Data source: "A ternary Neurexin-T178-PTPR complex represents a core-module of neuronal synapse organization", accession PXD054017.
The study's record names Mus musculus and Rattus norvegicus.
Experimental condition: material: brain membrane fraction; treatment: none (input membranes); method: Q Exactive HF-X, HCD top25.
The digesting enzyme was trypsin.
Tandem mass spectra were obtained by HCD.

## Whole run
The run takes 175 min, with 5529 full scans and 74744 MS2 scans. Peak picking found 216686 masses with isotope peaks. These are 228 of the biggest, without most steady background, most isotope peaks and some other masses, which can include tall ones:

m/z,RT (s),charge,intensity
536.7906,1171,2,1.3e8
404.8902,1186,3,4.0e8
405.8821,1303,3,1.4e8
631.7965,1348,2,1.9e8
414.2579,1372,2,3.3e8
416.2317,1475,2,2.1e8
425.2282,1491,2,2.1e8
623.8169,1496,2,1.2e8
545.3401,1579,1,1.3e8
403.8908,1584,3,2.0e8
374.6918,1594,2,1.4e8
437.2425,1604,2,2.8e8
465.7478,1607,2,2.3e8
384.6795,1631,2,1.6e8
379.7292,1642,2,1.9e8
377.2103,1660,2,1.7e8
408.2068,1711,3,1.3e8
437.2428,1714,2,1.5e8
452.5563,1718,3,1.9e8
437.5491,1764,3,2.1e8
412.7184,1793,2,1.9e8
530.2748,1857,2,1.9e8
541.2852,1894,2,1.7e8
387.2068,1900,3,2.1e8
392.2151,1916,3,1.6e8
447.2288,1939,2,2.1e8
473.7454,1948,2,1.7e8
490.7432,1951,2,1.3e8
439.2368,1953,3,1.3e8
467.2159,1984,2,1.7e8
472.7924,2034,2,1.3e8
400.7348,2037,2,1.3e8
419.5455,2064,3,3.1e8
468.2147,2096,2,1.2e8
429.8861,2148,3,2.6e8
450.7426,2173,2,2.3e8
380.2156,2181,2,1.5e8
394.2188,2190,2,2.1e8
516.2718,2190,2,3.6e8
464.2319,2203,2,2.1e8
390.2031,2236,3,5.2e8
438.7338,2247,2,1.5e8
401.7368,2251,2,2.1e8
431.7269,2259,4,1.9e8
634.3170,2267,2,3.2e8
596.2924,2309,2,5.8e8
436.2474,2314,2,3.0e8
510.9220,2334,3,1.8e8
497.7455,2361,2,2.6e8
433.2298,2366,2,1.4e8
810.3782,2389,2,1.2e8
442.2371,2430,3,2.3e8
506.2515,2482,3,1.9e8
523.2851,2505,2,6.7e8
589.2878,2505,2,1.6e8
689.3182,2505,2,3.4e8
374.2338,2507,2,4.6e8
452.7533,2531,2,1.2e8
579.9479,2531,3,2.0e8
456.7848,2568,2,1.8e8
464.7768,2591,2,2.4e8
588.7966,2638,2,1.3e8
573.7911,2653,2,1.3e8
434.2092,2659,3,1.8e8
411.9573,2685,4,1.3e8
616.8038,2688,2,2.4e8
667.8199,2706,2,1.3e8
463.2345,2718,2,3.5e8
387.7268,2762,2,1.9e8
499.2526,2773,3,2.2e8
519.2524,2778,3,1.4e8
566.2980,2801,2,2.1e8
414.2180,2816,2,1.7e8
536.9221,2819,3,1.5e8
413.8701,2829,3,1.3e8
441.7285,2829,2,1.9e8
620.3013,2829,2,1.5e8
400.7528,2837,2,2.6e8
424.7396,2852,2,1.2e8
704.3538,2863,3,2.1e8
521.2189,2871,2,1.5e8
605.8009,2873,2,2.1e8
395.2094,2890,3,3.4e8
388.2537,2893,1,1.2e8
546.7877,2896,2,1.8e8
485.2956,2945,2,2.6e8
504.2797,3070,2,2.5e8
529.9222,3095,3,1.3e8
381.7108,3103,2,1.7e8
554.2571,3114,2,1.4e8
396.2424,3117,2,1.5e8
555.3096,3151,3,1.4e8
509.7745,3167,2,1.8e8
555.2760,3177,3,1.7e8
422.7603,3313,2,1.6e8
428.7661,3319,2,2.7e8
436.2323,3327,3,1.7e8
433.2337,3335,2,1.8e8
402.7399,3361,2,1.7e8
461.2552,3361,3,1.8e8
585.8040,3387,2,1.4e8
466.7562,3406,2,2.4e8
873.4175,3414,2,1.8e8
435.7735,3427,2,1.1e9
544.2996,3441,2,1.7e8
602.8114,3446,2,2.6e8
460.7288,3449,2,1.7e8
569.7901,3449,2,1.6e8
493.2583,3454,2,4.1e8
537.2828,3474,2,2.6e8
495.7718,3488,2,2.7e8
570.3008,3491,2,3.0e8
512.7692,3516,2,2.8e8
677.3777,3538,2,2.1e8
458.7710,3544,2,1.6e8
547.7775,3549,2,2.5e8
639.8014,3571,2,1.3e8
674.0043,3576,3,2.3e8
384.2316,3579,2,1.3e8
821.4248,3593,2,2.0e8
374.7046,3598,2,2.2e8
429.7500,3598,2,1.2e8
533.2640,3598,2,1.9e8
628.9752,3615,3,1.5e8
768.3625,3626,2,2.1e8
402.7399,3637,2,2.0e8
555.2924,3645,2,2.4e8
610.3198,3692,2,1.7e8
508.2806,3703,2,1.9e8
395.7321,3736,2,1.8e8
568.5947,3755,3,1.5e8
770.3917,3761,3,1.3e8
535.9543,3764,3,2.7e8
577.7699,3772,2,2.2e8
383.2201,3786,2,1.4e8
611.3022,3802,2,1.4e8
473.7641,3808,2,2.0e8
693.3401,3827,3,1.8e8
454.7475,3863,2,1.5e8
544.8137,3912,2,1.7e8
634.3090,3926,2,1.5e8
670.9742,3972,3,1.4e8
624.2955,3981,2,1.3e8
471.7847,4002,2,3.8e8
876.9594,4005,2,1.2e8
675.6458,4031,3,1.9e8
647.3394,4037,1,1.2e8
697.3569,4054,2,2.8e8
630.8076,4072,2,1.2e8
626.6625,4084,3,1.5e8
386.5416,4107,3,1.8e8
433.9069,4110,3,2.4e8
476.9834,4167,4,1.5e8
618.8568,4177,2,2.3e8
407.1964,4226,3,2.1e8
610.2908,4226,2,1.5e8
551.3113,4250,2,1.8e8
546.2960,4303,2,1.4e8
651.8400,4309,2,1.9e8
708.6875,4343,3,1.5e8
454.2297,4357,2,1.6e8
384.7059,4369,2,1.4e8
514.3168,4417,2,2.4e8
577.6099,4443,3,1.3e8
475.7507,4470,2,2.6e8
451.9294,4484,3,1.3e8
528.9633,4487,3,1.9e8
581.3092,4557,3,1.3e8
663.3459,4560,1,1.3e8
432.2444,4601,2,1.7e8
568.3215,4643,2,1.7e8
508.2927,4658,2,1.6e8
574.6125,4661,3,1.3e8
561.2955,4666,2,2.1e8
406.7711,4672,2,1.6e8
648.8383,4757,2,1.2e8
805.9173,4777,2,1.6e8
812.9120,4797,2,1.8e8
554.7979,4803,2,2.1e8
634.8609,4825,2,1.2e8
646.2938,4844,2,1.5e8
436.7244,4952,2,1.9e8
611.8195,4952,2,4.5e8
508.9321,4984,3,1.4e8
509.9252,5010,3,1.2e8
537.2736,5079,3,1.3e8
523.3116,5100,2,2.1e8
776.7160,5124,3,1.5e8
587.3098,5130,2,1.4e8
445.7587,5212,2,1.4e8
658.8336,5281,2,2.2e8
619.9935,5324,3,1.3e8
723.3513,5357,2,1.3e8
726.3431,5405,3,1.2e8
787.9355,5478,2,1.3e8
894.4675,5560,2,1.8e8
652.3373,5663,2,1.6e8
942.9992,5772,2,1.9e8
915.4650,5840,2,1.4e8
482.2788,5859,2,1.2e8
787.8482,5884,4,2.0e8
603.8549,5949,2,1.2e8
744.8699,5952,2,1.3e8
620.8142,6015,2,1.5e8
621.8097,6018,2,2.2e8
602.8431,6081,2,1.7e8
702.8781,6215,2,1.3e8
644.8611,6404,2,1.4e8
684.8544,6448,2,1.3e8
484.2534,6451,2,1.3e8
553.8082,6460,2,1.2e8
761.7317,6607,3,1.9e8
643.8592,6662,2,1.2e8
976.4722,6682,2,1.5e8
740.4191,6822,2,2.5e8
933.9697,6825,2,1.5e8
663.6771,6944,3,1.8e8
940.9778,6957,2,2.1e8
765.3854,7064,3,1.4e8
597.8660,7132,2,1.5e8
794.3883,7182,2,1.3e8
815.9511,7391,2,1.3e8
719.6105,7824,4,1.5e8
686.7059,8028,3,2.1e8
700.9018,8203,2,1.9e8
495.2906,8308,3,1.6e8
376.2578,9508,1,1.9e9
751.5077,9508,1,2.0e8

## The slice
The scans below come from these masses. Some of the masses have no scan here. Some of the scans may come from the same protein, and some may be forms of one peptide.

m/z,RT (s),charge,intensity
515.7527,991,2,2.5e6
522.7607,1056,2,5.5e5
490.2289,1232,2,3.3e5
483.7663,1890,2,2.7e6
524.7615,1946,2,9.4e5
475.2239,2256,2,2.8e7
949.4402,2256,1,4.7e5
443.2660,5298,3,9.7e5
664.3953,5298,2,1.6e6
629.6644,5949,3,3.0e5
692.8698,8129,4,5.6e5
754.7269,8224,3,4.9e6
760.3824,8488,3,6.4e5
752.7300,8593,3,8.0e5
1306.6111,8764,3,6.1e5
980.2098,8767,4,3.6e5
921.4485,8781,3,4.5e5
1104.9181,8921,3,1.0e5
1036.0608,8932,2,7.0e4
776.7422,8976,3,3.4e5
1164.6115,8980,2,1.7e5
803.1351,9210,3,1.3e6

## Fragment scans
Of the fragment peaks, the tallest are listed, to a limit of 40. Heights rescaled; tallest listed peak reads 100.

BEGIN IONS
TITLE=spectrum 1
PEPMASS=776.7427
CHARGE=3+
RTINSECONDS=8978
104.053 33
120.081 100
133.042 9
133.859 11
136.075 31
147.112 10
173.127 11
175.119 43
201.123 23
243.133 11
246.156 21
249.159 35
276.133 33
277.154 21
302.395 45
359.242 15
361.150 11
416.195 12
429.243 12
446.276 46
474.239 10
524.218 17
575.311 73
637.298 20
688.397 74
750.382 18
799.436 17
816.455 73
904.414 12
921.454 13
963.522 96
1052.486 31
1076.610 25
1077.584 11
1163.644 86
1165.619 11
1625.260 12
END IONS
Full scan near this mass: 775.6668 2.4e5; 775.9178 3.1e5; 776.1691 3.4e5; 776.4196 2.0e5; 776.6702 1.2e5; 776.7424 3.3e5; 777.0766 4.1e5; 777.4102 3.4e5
Peptide: LYSC(cam)IIGNMISLFQIESLAR (99%)
Source protein: Cytoskeleton-associated protein 5 (Ckap5, A2AGT5)
Interpreted peaks: immonium M (104.053) | immonium F (120.081) | immonium C(cam) (133.042) | immonium Y (136.075) | int(IS-CO) (173.127) | y1 (175.119) | int(IS) (201.123) | int(IE) (243.133) | y2 (246.156) | a2 (249.159) | int(FQ) (276.133) | b2 (277.154) | y3 (359.242) | int(SC(cam)I) (361.150) | int(IGNM) (416.195) | y4-NH3 (429.243) | y4 (446.276) | int(SC(cam)II) (474.239) | b4 (524.218) | y5 (575.311) | b5 (637.298) | y6 (688.397) | b6 (750.382) | y7-NH3 (799.436) | y7 (816.455) | b8-NH3 (904.414) | b8 (921.454) | y8 (963.522) | b9 (1052.486) | y9 (1076.610) | y10 (1163.644)

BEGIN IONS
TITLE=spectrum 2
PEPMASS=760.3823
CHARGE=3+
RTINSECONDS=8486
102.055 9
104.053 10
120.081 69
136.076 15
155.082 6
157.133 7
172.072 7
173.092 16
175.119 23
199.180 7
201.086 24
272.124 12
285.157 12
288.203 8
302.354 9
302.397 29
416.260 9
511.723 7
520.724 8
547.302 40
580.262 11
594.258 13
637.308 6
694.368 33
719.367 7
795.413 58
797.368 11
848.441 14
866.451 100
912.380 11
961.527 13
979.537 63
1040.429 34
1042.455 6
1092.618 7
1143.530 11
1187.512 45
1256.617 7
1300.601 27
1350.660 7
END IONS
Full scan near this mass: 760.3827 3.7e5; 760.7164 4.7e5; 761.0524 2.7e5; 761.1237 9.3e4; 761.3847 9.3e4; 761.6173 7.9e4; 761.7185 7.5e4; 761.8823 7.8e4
Peptide: AEAMSGHIDQFLIATFMQLR (99%)
Source protein: Cytoskeleton-associated protein 5 (Ckap5, A2AGT5)
Interpreted peaks: immonium E (102.055) | immonium M (104.053) | immonium F (120.081) | a2 (173.092) | y1 (175.119) | b2 (201.086) | b3 (272.124) | y2 (288.203) | y3 (416.260) | b10-H2O^2 (511.723) | b10^2 (520.724) | y4 (547.302) | b11^2 (594.258) | y5 (694.368) | y6 (795.413) | b8 (797.368) | y7-H2O (848.441) | y7 (866.451) | b9 (912.380) | y8-H2O (961.527) | y8 (979.537) | b10 (1040.429) | y9 (1092.618) | b11 (1187.512) | b12 (1300.601)

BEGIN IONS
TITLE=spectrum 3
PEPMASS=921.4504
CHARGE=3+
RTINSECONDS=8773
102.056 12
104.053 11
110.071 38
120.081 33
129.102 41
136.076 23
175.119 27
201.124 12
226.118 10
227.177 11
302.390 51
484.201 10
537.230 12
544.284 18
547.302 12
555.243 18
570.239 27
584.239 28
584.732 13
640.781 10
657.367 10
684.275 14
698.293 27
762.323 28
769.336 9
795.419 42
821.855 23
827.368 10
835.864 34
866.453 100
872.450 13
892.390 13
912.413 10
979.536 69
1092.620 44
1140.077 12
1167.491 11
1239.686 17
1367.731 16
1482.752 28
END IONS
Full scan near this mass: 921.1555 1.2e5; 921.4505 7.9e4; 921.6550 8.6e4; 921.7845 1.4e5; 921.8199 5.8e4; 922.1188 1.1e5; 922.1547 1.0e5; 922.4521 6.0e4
Against scan 2, the neutral mass is about 483.20 Da heavier. Recurring here: scan 2's y1, y4, y6, y7, y8 and y9. Shifted by that mass, divided by the ion's charge: that scan's b2 to 684.275 (b6 here), b10^2 to 762.323 (b14^2 here), b11^2 to 835.864 (b15^2 here).
Peptide: (pyro)-QEDKAEAMSGHIDQFLIATFMQLR (99%)
Source protein: Cytoskeleton-associated protein 5 (Ckap5, A2AGT5)
Interpreted peaks: immonium E (102.056) | immonium M (104.053) | immonium H (110.071) | immonium F (120.081) | y1 (175.119) | int(LI) (227.177) | b4 (484.201) | b5-H2O (537.230) | y4 (547.302) | b5 (555.243) | b11^2 (584.239) | b11^2+i (584.732) | b12^2 (640.781) | b6 (684.275) | b13^2 (698.293) | b14^2 (762.323) | y6 (795.419) | b15^2 (835.864) | y7 (866.453) | b16^2 (892.390) | y8 (979.536) | y9 (1092.620) | y20^2 (1140.077) | b11 (1167.491) | y10 (1239.686) | y11 (1367.731) | y12 (1482.752)

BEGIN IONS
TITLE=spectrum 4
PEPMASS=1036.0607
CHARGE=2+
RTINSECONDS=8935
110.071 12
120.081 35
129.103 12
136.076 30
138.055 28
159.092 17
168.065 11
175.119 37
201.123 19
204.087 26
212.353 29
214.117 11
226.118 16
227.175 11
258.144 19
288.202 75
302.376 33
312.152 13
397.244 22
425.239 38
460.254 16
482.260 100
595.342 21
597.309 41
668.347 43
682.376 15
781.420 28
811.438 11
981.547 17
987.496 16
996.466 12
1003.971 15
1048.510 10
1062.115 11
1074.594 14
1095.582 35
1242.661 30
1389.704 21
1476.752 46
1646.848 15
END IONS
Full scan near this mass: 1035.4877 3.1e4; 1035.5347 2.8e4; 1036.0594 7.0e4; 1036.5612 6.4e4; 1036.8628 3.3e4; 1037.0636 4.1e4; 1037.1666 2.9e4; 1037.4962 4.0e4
Peptide: (pyro)-QSLLGLSFFNSILAHGDLR (90%)
Source protein: VPS35 endosomal protein-sorting factor-like (Vps35l, Q8BWQ6)
Interpreted peaks: immonium H (110.071) | immonium F (120.081) | y1 (175.119) | int(SL) (201.123) | int(LL) (227.175) | int(GLS) (258.144) | y2 (288.202) | b3 (312.152) | a4 (397.244) | b4 (425.239) | y4 (460.254) | b5 (482.260) | b6 (595.342) | y5 (597.309) | y6 (668.347) | b7 (682.376) | y7 (781.420) | b8-H2O (811.438) | y9 (981.547) | y10 (1095.582) | y11 (1242.661) | y12 (1389.704) | y13 (1476.752) | y15 (1646.848)

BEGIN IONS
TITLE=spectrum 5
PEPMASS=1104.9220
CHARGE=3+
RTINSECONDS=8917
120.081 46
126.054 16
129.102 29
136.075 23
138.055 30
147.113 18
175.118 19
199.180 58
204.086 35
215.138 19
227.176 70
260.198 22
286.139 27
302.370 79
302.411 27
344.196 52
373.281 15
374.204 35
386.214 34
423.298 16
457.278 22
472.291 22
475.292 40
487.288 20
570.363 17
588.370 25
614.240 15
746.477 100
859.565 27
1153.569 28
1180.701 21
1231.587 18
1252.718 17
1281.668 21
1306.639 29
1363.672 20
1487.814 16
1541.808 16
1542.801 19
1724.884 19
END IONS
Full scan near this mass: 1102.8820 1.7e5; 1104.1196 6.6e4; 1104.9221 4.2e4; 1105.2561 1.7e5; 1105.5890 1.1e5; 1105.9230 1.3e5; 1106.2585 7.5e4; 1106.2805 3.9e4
Peptide: LLFTLLSEEEYHLTENEASSFIPYLILK (90%)
Source protein: Cytoskeleton-associated protein 5 (Ckap5, A2AGT5)
Interpreted peaks: immonium F (120.081) | y1-H2O (129.102) | immonium Y (136.075) | y1 (147.113) | a2 (199.180) | int(TL) (215.138) | b2 (227.176) | y2 (260.198) | y3 (373.281) | int(IPY) (374.204) | b4-H2O (457.278) | b4 (475.292) | int(IPYL) (487.288) | b5-H2O (570.363) | b5 (588.370) | y6 (746.477) | y7 (859.565) | y10 (1180.701) | y22^2 (1306.639)

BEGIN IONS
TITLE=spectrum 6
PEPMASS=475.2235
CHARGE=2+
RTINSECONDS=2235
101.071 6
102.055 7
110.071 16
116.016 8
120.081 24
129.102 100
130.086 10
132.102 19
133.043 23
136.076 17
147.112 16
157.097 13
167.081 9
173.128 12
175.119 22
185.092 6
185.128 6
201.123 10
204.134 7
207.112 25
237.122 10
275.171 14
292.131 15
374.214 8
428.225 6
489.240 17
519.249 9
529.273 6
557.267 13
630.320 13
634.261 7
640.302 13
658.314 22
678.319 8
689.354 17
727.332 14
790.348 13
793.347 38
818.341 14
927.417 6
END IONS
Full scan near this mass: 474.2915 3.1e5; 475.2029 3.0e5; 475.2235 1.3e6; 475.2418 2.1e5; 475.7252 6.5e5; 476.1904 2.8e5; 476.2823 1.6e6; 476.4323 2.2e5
Peptide: GVDRETC(cam)L (99%)
Source protein: Anion exchange protein (Slc4a10, R4H243)
Interpreted peaks: immonium E (102.055) | a2 (129.102) | y1 (132.102) | immonium C(cam) (133.043) | b2 (157.097) | y2 (292.131) | b4 (428.225) | a5 (529.273) | b5 (557.267) | a6 (630.320) | b6-H2O (640.302) | b6 (658.314) | y5 (678.319) | a7 (790.348) | y6 (793.347) | b7 (818.341)

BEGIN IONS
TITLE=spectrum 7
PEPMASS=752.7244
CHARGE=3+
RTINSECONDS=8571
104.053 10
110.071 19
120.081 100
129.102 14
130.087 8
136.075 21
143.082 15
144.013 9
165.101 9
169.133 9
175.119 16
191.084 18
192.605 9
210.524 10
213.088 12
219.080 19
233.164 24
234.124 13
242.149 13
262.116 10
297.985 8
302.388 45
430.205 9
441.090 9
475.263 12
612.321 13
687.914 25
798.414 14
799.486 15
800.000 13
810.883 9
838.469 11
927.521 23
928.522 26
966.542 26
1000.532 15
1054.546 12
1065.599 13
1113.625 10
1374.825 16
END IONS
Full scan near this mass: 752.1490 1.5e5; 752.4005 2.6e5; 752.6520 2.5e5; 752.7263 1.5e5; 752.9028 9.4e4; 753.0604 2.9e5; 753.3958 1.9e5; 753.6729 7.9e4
Peptide: SMFC(cam)NLEPVLVQLIHSVNR (90%)
Source protein: VPS35 endosomal protein-sorting factor-like (Vps35l, Q8BWQ6)
Interpreted peaks: immonium M (104.053) | immonium H (110.071) | immonium F (120.081) | y1 (175.119) | a2 (191.084) | b2 (219.080) | int(QL) (242.149) | y4 (475.263) | y5 (612.321) | y12^2 (687.914) | y8 (966.542) | y9 (1065.599) | y12 (1374.825)

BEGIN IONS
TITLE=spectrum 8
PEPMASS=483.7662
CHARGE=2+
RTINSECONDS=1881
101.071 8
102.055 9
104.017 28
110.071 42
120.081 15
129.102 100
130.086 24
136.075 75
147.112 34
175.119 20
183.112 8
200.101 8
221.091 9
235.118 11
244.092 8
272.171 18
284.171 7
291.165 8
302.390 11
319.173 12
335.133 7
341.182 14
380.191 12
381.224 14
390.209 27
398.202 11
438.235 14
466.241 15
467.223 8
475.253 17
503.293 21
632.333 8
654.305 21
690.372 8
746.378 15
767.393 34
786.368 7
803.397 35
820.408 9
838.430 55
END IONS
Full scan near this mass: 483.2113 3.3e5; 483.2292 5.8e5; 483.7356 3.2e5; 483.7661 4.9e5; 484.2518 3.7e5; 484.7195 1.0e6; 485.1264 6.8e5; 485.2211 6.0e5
Peptide: KALSEFGSK (95%)
Source protein: Cytoskeleton-associated protein 5 (Ckap5, A2AGT5)
Interpreted peaks: immonium E (102.055) | immonium F (120.081) | y1-H2O (129.102) | y1-NH3 (130.086) | y1 (147.112) | b2-NH3 (183.112) | y3 (291.165) | y4 (438.235) | p-NH3^2 (475.253) | y6 (654.305) | y7 (767.393) | b8-NH3 (803.397) | b8 (820.408) | y8 (838.430)

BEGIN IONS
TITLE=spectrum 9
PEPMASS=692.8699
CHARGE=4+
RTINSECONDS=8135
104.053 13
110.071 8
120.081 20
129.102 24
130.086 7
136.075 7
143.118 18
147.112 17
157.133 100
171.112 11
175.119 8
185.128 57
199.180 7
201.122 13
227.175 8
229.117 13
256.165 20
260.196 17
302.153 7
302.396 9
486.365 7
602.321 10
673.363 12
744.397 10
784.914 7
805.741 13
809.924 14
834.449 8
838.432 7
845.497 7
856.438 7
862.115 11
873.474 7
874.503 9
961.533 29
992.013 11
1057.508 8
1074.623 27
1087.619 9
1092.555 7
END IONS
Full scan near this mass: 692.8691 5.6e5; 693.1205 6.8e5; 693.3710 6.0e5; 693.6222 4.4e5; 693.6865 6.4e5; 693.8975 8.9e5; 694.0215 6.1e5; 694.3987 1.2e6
Peptide: ALAVMVDHLESEKDGVISC(cam)LDLILK (90%)
Source protein: Cytoskeleton-associated protein 5 (Ckap5, A2AGT5)
Interpreted peaks: immonium M (104.053) | immonium H (110.071) | y1-H2O (129.102) | y1-NH3 (130.086) | int(AV-CO) (143.118) | y1 (147.112) | a2 (157.133) | int(AV) (171.112) | b2 (185.128) | int(LI-CO) (199.180) | int(IS) (201.122) | int(LI) (227.175) | int(LD) (229.117) | b3 (256.165) | y2 (260.196) | int(AVM) (302.153) | y4 (486.365) | y12^2 (673.363) | y22^3 (838.432) | y23^3 (862.115) | y7 (874.503) | y8 (961.533) | y9 (1074.623) | y19^2 (1092.555)

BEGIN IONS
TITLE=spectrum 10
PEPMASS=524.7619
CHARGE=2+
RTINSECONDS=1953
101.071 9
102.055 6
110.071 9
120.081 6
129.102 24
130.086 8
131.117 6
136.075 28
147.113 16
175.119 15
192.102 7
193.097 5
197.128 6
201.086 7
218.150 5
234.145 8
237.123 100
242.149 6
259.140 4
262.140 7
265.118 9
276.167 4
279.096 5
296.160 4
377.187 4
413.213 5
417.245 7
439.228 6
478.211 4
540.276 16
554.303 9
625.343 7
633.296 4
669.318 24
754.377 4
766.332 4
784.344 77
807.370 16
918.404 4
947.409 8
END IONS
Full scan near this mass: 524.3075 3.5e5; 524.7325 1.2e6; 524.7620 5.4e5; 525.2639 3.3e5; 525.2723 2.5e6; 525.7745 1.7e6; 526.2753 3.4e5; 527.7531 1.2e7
Peptide: IQSLEDESK (90%)
Source protein: Melanoma inhibitory activity protein 2 (Mia2, Q91ZV0)
Interpreted peaks: immonium Q (101.071) | immonium E (102.055) | y1-H2O (129.102) | y1-NH3 (130.086) | y1 (147.113) | y2 (234.145) | b2 (242.149) | y4 (478.211) | y7 (807.370) | y8-NH3 (918.404)

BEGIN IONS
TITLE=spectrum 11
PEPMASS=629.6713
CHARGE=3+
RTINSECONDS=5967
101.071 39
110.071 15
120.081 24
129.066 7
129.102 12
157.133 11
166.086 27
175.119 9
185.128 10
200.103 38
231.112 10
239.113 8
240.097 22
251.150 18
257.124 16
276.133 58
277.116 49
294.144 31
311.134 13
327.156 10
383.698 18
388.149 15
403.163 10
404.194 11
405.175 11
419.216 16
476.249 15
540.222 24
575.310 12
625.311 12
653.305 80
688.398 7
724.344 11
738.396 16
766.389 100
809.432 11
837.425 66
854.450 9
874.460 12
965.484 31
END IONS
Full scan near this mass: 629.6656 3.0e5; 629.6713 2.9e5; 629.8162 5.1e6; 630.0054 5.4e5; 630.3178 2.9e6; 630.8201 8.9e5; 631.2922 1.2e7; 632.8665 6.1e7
Peptide: QKVC(cam)HLVGINVTDFTR (50%)
Source protein: Myosin-11 (Myh11, O08638), if the peptide is right
Interpreted peaks: a1 (101.071) | immonium H (110.071) | y1 (175.119) | b5^2 (327.156) | b6^2 (383.698) | b10^2 (575.310) | a5 (625.311) | b5 (653.305) | b13-NH3^2 (724.344) | a6 (738.396) | b6 (766.389) | y8 (965.484)

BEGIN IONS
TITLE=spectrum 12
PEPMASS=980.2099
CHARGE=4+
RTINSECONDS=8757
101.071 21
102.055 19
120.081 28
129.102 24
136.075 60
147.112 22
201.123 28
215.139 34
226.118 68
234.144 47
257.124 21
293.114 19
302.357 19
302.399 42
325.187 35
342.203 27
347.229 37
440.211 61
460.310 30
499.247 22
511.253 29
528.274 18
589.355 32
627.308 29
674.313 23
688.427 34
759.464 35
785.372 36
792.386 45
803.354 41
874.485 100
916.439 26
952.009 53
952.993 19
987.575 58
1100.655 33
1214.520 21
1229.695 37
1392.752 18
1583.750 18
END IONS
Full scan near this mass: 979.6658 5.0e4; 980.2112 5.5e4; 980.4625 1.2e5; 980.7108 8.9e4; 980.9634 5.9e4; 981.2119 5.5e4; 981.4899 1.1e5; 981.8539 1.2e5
Peptide: LEQQQSAGGDAEGGGDDGDEVPQVDAYELLDAVEILSK (90%)
Source protein: Cytoskeleton-associated protein 5 (Ckap5, A2AGT5)
Interpreted peaks: immonium Q (101.071) | immonium E (102.055) | y1-H2O (129.102) | immonium Y (136.075) | y1 (147.112) | int(LS) (201.123) | a2 (215.139) | int(PQ) (226.118) | y2 (234.144) | int(QQ) (257.124) | int(YE) (293.114) | int(VPQ) (325.187) | int(LLD) (342.203) | y3 (347.229) | int(PQVD) (440.211) | y4 (460.310) | b4 (499.247) | int(PQVDA) (511.253) | y5 (589.355) | b5 (627.308) | int(PQVDAY) (674.313) | y6 (688.427) | y7 (759.464) | b7 (785.372) | y8 (874.485) | y17^2 (952.009) | y9 (987.575) | y10 (1100.655) | b12 (1214.520) | y11 (1229.695) | y12 (1392.752)

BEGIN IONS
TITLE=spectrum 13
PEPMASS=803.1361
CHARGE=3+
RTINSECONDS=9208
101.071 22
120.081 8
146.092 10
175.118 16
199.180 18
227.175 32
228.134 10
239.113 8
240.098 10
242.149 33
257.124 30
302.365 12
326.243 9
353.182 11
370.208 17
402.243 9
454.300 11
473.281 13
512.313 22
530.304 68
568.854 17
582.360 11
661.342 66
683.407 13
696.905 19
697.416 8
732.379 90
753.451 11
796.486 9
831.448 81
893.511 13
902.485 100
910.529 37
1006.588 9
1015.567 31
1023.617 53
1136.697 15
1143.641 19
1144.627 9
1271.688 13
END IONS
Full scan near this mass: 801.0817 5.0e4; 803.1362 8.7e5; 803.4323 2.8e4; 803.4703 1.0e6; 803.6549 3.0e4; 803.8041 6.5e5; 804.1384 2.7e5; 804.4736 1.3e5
Peptide: ILVQQTLNILQQLAVAMGANIR (99%)
Source protein: Cytoskeleton-associated protein 5 (Ckap5, A2AGT5)
Interpreted peaks: immonium Q (101.071) | y1 (175.118) | a2 (199.180) | b2 (227.175) | int(VQ) (228.134) | int(LQ) (242.149) | int(QQ) (257.124) | b3 (326.243) | int(LQQ) (370.208) | y3 (402.243) | b4 (454.300) | y4 (473.281) | y5 (530.304) | b5 (582.360) | y6 (661.342) | b6 (683.407) | y7 (732.379) | b7 (796.486) | y8 (831.448) | b8-NH3 (893.511) | y9 (902.485) | b8 (910.529) | b9-NH3 (1006.588) | y10 (1015.567) | b9 (1023.617) | b10 (1136.697) | y12 (1271.688)

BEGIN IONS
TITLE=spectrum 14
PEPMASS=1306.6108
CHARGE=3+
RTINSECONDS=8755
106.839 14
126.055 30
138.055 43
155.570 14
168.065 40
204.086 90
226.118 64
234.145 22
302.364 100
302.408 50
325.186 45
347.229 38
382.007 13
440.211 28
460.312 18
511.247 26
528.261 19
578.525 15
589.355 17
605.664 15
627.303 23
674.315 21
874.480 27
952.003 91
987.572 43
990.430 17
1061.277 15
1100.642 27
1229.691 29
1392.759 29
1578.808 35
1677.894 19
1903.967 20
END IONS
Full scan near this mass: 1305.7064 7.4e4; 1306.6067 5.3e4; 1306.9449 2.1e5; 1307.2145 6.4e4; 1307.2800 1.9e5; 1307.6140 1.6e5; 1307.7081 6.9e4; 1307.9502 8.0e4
Same neutral mass as scan 12, in a different charge state and at about the same time. The peaks in common include that scan's y4, y5, y8, y9, y10, y11, y12 and y17^2.
Peptide: LEQQQSAGGDAEGGGDDGDEVPQVDAYELLDAVEILSK (90%)
Source protein: Cytoskeleton-associated protein 5 (Ckap5, A2AGT5)
Interpreted peaks: y2 (234.145) | int(VPQ) (325.186) | y3 (347.229) | int(PQVD) (440.211) | y4 (460.312) | int(PQVDA) (511.247) | y5 (589.355) | b5 (627.303) | int(PQVDAY) (674.315) | y8 (874.480) | y17^2 (952.003) | y9 (987.572) | y10 (1100.642) | y11 (1229.691) | y12 (1392.759) | y14 (1578.808) | y15 (1677.894)

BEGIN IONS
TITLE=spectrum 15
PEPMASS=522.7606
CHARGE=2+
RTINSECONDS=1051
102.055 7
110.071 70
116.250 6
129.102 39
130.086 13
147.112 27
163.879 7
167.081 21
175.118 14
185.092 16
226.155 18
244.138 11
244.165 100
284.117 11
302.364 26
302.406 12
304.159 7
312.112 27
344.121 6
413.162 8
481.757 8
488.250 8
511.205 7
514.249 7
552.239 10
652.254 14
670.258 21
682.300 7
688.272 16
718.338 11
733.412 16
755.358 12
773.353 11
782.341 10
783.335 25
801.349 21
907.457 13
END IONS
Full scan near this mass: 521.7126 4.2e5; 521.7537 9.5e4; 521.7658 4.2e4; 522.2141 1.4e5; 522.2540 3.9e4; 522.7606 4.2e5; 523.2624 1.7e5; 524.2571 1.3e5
Peptide: HC(pam)TSSTLPK (90%)
Source protein: Cytoskeleton-associated protein 5 (Ckap5, A2AGT5)
Interpreted peaks: immonium H (110.071) | y1-H2O (129.102) | y1-NH3 (130.086) | y1 (147.112) | y2-H2O (226.155) | y2 (244.165) | a2 (284.117) | b2 (312.112) | b3 (413.162) | p-NH3^2 (514.249) | b6-H2O (670.258) | b6 (688.272) | y7 (733.412) | a7 (773.353) | b7-H2O (783.335) | b7 (801.349) | y8 (907.457)

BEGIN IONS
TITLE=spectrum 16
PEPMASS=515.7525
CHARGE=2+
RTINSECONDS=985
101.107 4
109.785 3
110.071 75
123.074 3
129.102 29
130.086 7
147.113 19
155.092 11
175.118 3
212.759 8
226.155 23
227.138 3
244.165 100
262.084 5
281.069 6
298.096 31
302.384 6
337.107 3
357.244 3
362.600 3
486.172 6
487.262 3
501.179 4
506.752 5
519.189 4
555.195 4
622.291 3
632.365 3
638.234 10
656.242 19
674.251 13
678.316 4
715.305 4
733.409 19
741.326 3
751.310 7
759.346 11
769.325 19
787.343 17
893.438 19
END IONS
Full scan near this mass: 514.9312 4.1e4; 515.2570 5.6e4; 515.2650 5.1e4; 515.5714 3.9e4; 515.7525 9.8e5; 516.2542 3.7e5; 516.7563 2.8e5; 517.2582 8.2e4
Compared with scan 15, the neutral mass is about 14.02 Da lighter. Recurring here: scan 15's y1, y2 and y7. Moved by the same mass: scan 15's b2 to 298.096, b6 to 674.251, b7 to 787.343, y8 to 893.438.
Peptide: HC(cam)TSSTLPK (99%)
Source protein: Cytoskeleton-associated protein 5 (Ckap5, A2AGT5)
Interpreted peaks: immonium K (101.107) | immonium H (110.071) | y1-H2O (129.102) | y1-NH3 (130.086) | y1 (147.113) | y2-H2O (226.155) | y2-NH3 (227.138) | y2 (244.165) | int(C(cam)T) (262.084) | b2 (298.096) | y3 (357.244) | b4 (486.172) | p-H2O^2 (506.752) | b5-H2O (555.195) | y6 (632.365) | b6-H2O (656.242) | b6 (674.251) | y7 (733.409) | a7 (759.346) | b7-H2O (769.325) | b7 (787.343) | y8 (893.438)

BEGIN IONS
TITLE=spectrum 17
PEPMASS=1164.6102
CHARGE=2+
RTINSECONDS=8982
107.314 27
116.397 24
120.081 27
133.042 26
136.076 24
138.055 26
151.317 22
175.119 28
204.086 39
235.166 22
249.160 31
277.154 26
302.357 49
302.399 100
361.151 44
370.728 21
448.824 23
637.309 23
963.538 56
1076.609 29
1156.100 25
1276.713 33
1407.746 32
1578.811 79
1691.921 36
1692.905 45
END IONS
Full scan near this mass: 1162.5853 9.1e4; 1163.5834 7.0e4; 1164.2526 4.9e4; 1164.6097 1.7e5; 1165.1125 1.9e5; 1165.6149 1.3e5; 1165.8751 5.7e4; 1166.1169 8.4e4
Same neutral mass as scan 1, in a different charge state and at about the same time. Recurring here: scan 1's b2, b5, y1, y8 and y9.
Peptide: LYSC(cam)IIGNMISLFQIESLAR (90%)
Source protein: Cytoskeleton-associated protein 5 (Ckap5, A2AGT5)
Interpreted peaks: immonium F (120.081) | immonium C(cam) (133.042) | immonium Y (136.076) | y1 (175.119) | a2 (249.160) | b2 (277.154) | int(SC(cam)I) (361.151) | b5 (637.309) | y8 (963.538) | y9 (1076.609) | p-NH3^2 (1156.100) | y11 (1276.713) | y12 (1407.746) | y14 (1578.811) | y15 (1691.921) | y15+i (1692.905)

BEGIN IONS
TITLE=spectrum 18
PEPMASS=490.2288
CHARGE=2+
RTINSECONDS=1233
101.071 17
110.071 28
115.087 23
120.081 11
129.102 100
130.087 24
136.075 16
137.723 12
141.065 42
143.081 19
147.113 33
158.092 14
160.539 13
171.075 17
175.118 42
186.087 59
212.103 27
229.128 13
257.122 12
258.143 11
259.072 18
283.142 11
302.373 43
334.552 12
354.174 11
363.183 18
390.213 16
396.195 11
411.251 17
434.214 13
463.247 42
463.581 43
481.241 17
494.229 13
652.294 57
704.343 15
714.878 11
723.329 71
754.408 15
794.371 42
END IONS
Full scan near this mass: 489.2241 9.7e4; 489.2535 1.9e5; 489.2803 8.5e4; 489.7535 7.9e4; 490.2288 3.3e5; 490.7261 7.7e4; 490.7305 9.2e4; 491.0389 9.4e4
Peptide: GGAAASAMSEK (99%)
Source protein: VPS35 endosomal protein-sorting factor-like (Vps35l, Q8BWQ6)
Interpreted peaks: y1-H2O (129.102) | y1-NH3 (130.087) | y1 (147.113) | a3 (158.092) | b3 (186.087) | a4 (229.128) | b4 (257.122) | y2-H2O (258.143) | y5^2 (283.142) | y3 (363.183) | y4 (494.229) | y6 (652.294) | y7 (723.329) | y8 (794.371)

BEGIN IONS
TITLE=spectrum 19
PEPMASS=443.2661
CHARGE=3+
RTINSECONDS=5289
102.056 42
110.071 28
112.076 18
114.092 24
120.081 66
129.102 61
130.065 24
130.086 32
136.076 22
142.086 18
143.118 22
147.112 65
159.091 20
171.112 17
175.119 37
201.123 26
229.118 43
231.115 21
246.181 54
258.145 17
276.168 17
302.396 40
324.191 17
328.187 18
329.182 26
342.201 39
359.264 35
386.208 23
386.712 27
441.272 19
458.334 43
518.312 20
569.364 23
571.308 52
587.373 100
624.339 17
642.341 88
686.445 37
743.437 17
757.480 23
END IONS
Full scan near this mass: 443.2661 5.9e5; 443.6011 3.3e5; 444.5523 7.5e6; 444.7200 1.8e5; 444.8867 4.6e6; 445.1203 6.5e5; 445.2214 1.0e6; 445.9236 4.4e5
Peptide: KEALEAVEVLVK (99%)
Source protein: Cytoskeleton-associated protein 5 (Ckap5, A2AGT5)
Interpreted peaks: immonium E (102.056) | y1-H2O (129.102) | y1-NH3 (130.086) | int(AV-CO) (143.118) | y1 (147.112) | int(AV) (171.112) | int(VE-CO) (201.123) | int(VE) (229.118) | y2 (246.181) | b2 (258.145) | int(EVL-H2O) (324.191) | int(VEV) (328.187) | b3 (329.182) | int(EVL) (342.201) | y3 (359.264) | int(VEVL) (441.272) | y4 (458.334) | y5-H2O (569.364) | b5 (571.308) | y5 (587.373) | b6-H2O (624.339) | b6 (642.341) | y6 (686.445) | y7 (757.480)

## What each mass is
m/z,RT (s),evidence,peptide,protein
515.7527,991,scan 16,HC(cam)TSSTLPK,Ckap5
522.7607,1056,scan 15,HC(pam)TSSTLPK,Ckap5
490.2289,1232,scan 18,GGAAASAMSEK,Vps35l
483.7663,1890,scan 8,KALSEFGSK,Ckap5
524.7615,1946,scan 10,IQSLEDESK,Mia2
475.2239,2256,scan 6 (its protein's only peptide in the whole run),GVDRETC(cam)L,Slc4a10 (rests on one peptide)
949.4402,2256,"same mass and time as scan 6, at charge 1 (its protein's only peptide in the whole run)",GVDRETC(cam)L,Slc4a10 (rests on one peptide)
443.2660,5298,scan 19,KEALEAVEVLVK,Ckap5
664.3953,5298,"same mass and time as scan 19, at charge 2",KEALEAVEVLVK,Ckap5
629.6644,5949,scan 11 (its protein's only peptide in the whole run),QKVC(cam)HLVGINVTDFTR (uncertain),"Myh11, if the peptide is right (rests on one peptide)"
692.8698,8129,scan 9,ALAVMVDHLESEKDGVISC(cam)LDLILK,Ckap5
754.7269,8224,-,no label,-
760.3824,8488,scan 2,AEAMSGHIDQFLIATFMQLR,Ckap5
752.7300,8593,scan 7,SMFC(cam)NLEPVLVQLIHSVNR,Vps35l
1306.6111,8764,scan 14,LEQQQSAGGDAEGGGDDGDEVPQVDAYELLDAVEILSK,Ckap5
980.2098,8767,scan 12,LEQQQSAGGDAEGGGDDGDEVPQVDAYELLDAVEILSK,Ckap5
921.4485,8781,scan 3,(pyro)-QEDKAEAMSGHIDQFLIATFMQLR,Ckap5
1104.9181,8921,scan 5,LLFTLLSEEEYHLTENEASSFIPYLILK,Ckap5
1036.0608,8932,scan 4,(pyro)-QSLLGLSFFNSILAHGDLR,Vps35l
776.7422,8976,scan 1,LYSC(cam)IIGNMISLFQIESLAR,Ckap5
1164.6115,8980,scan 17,LYSC(cam)IIGNMISLFQIESLAR,Ckap5
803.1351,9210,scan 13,ILVQQTLNILQQLAVAMGANIR,Ckap5

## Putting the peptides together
- Scans 1, 2, 3, 5, 8, 9, 12, 13, 14, 15, 16, 17 and 19: 10 peptides of Cytoskeleton-associated protein 5 (Ckap5, A2AGT5). These scans cover residues 150-158, 242-279, 297-308, 426-434, 915-936, 1223-1247, 1270-1297, 1570-1593 and 1613-1632 of its 2032 residues.
- Scans 4, 7 and 18: 3 peptides of VPS35 endosomal protein-sorting factor-like (Vps35l, Q8BWQ6). These scans cover residues 147-157, 662-680 and 887-905 of its 963 residues.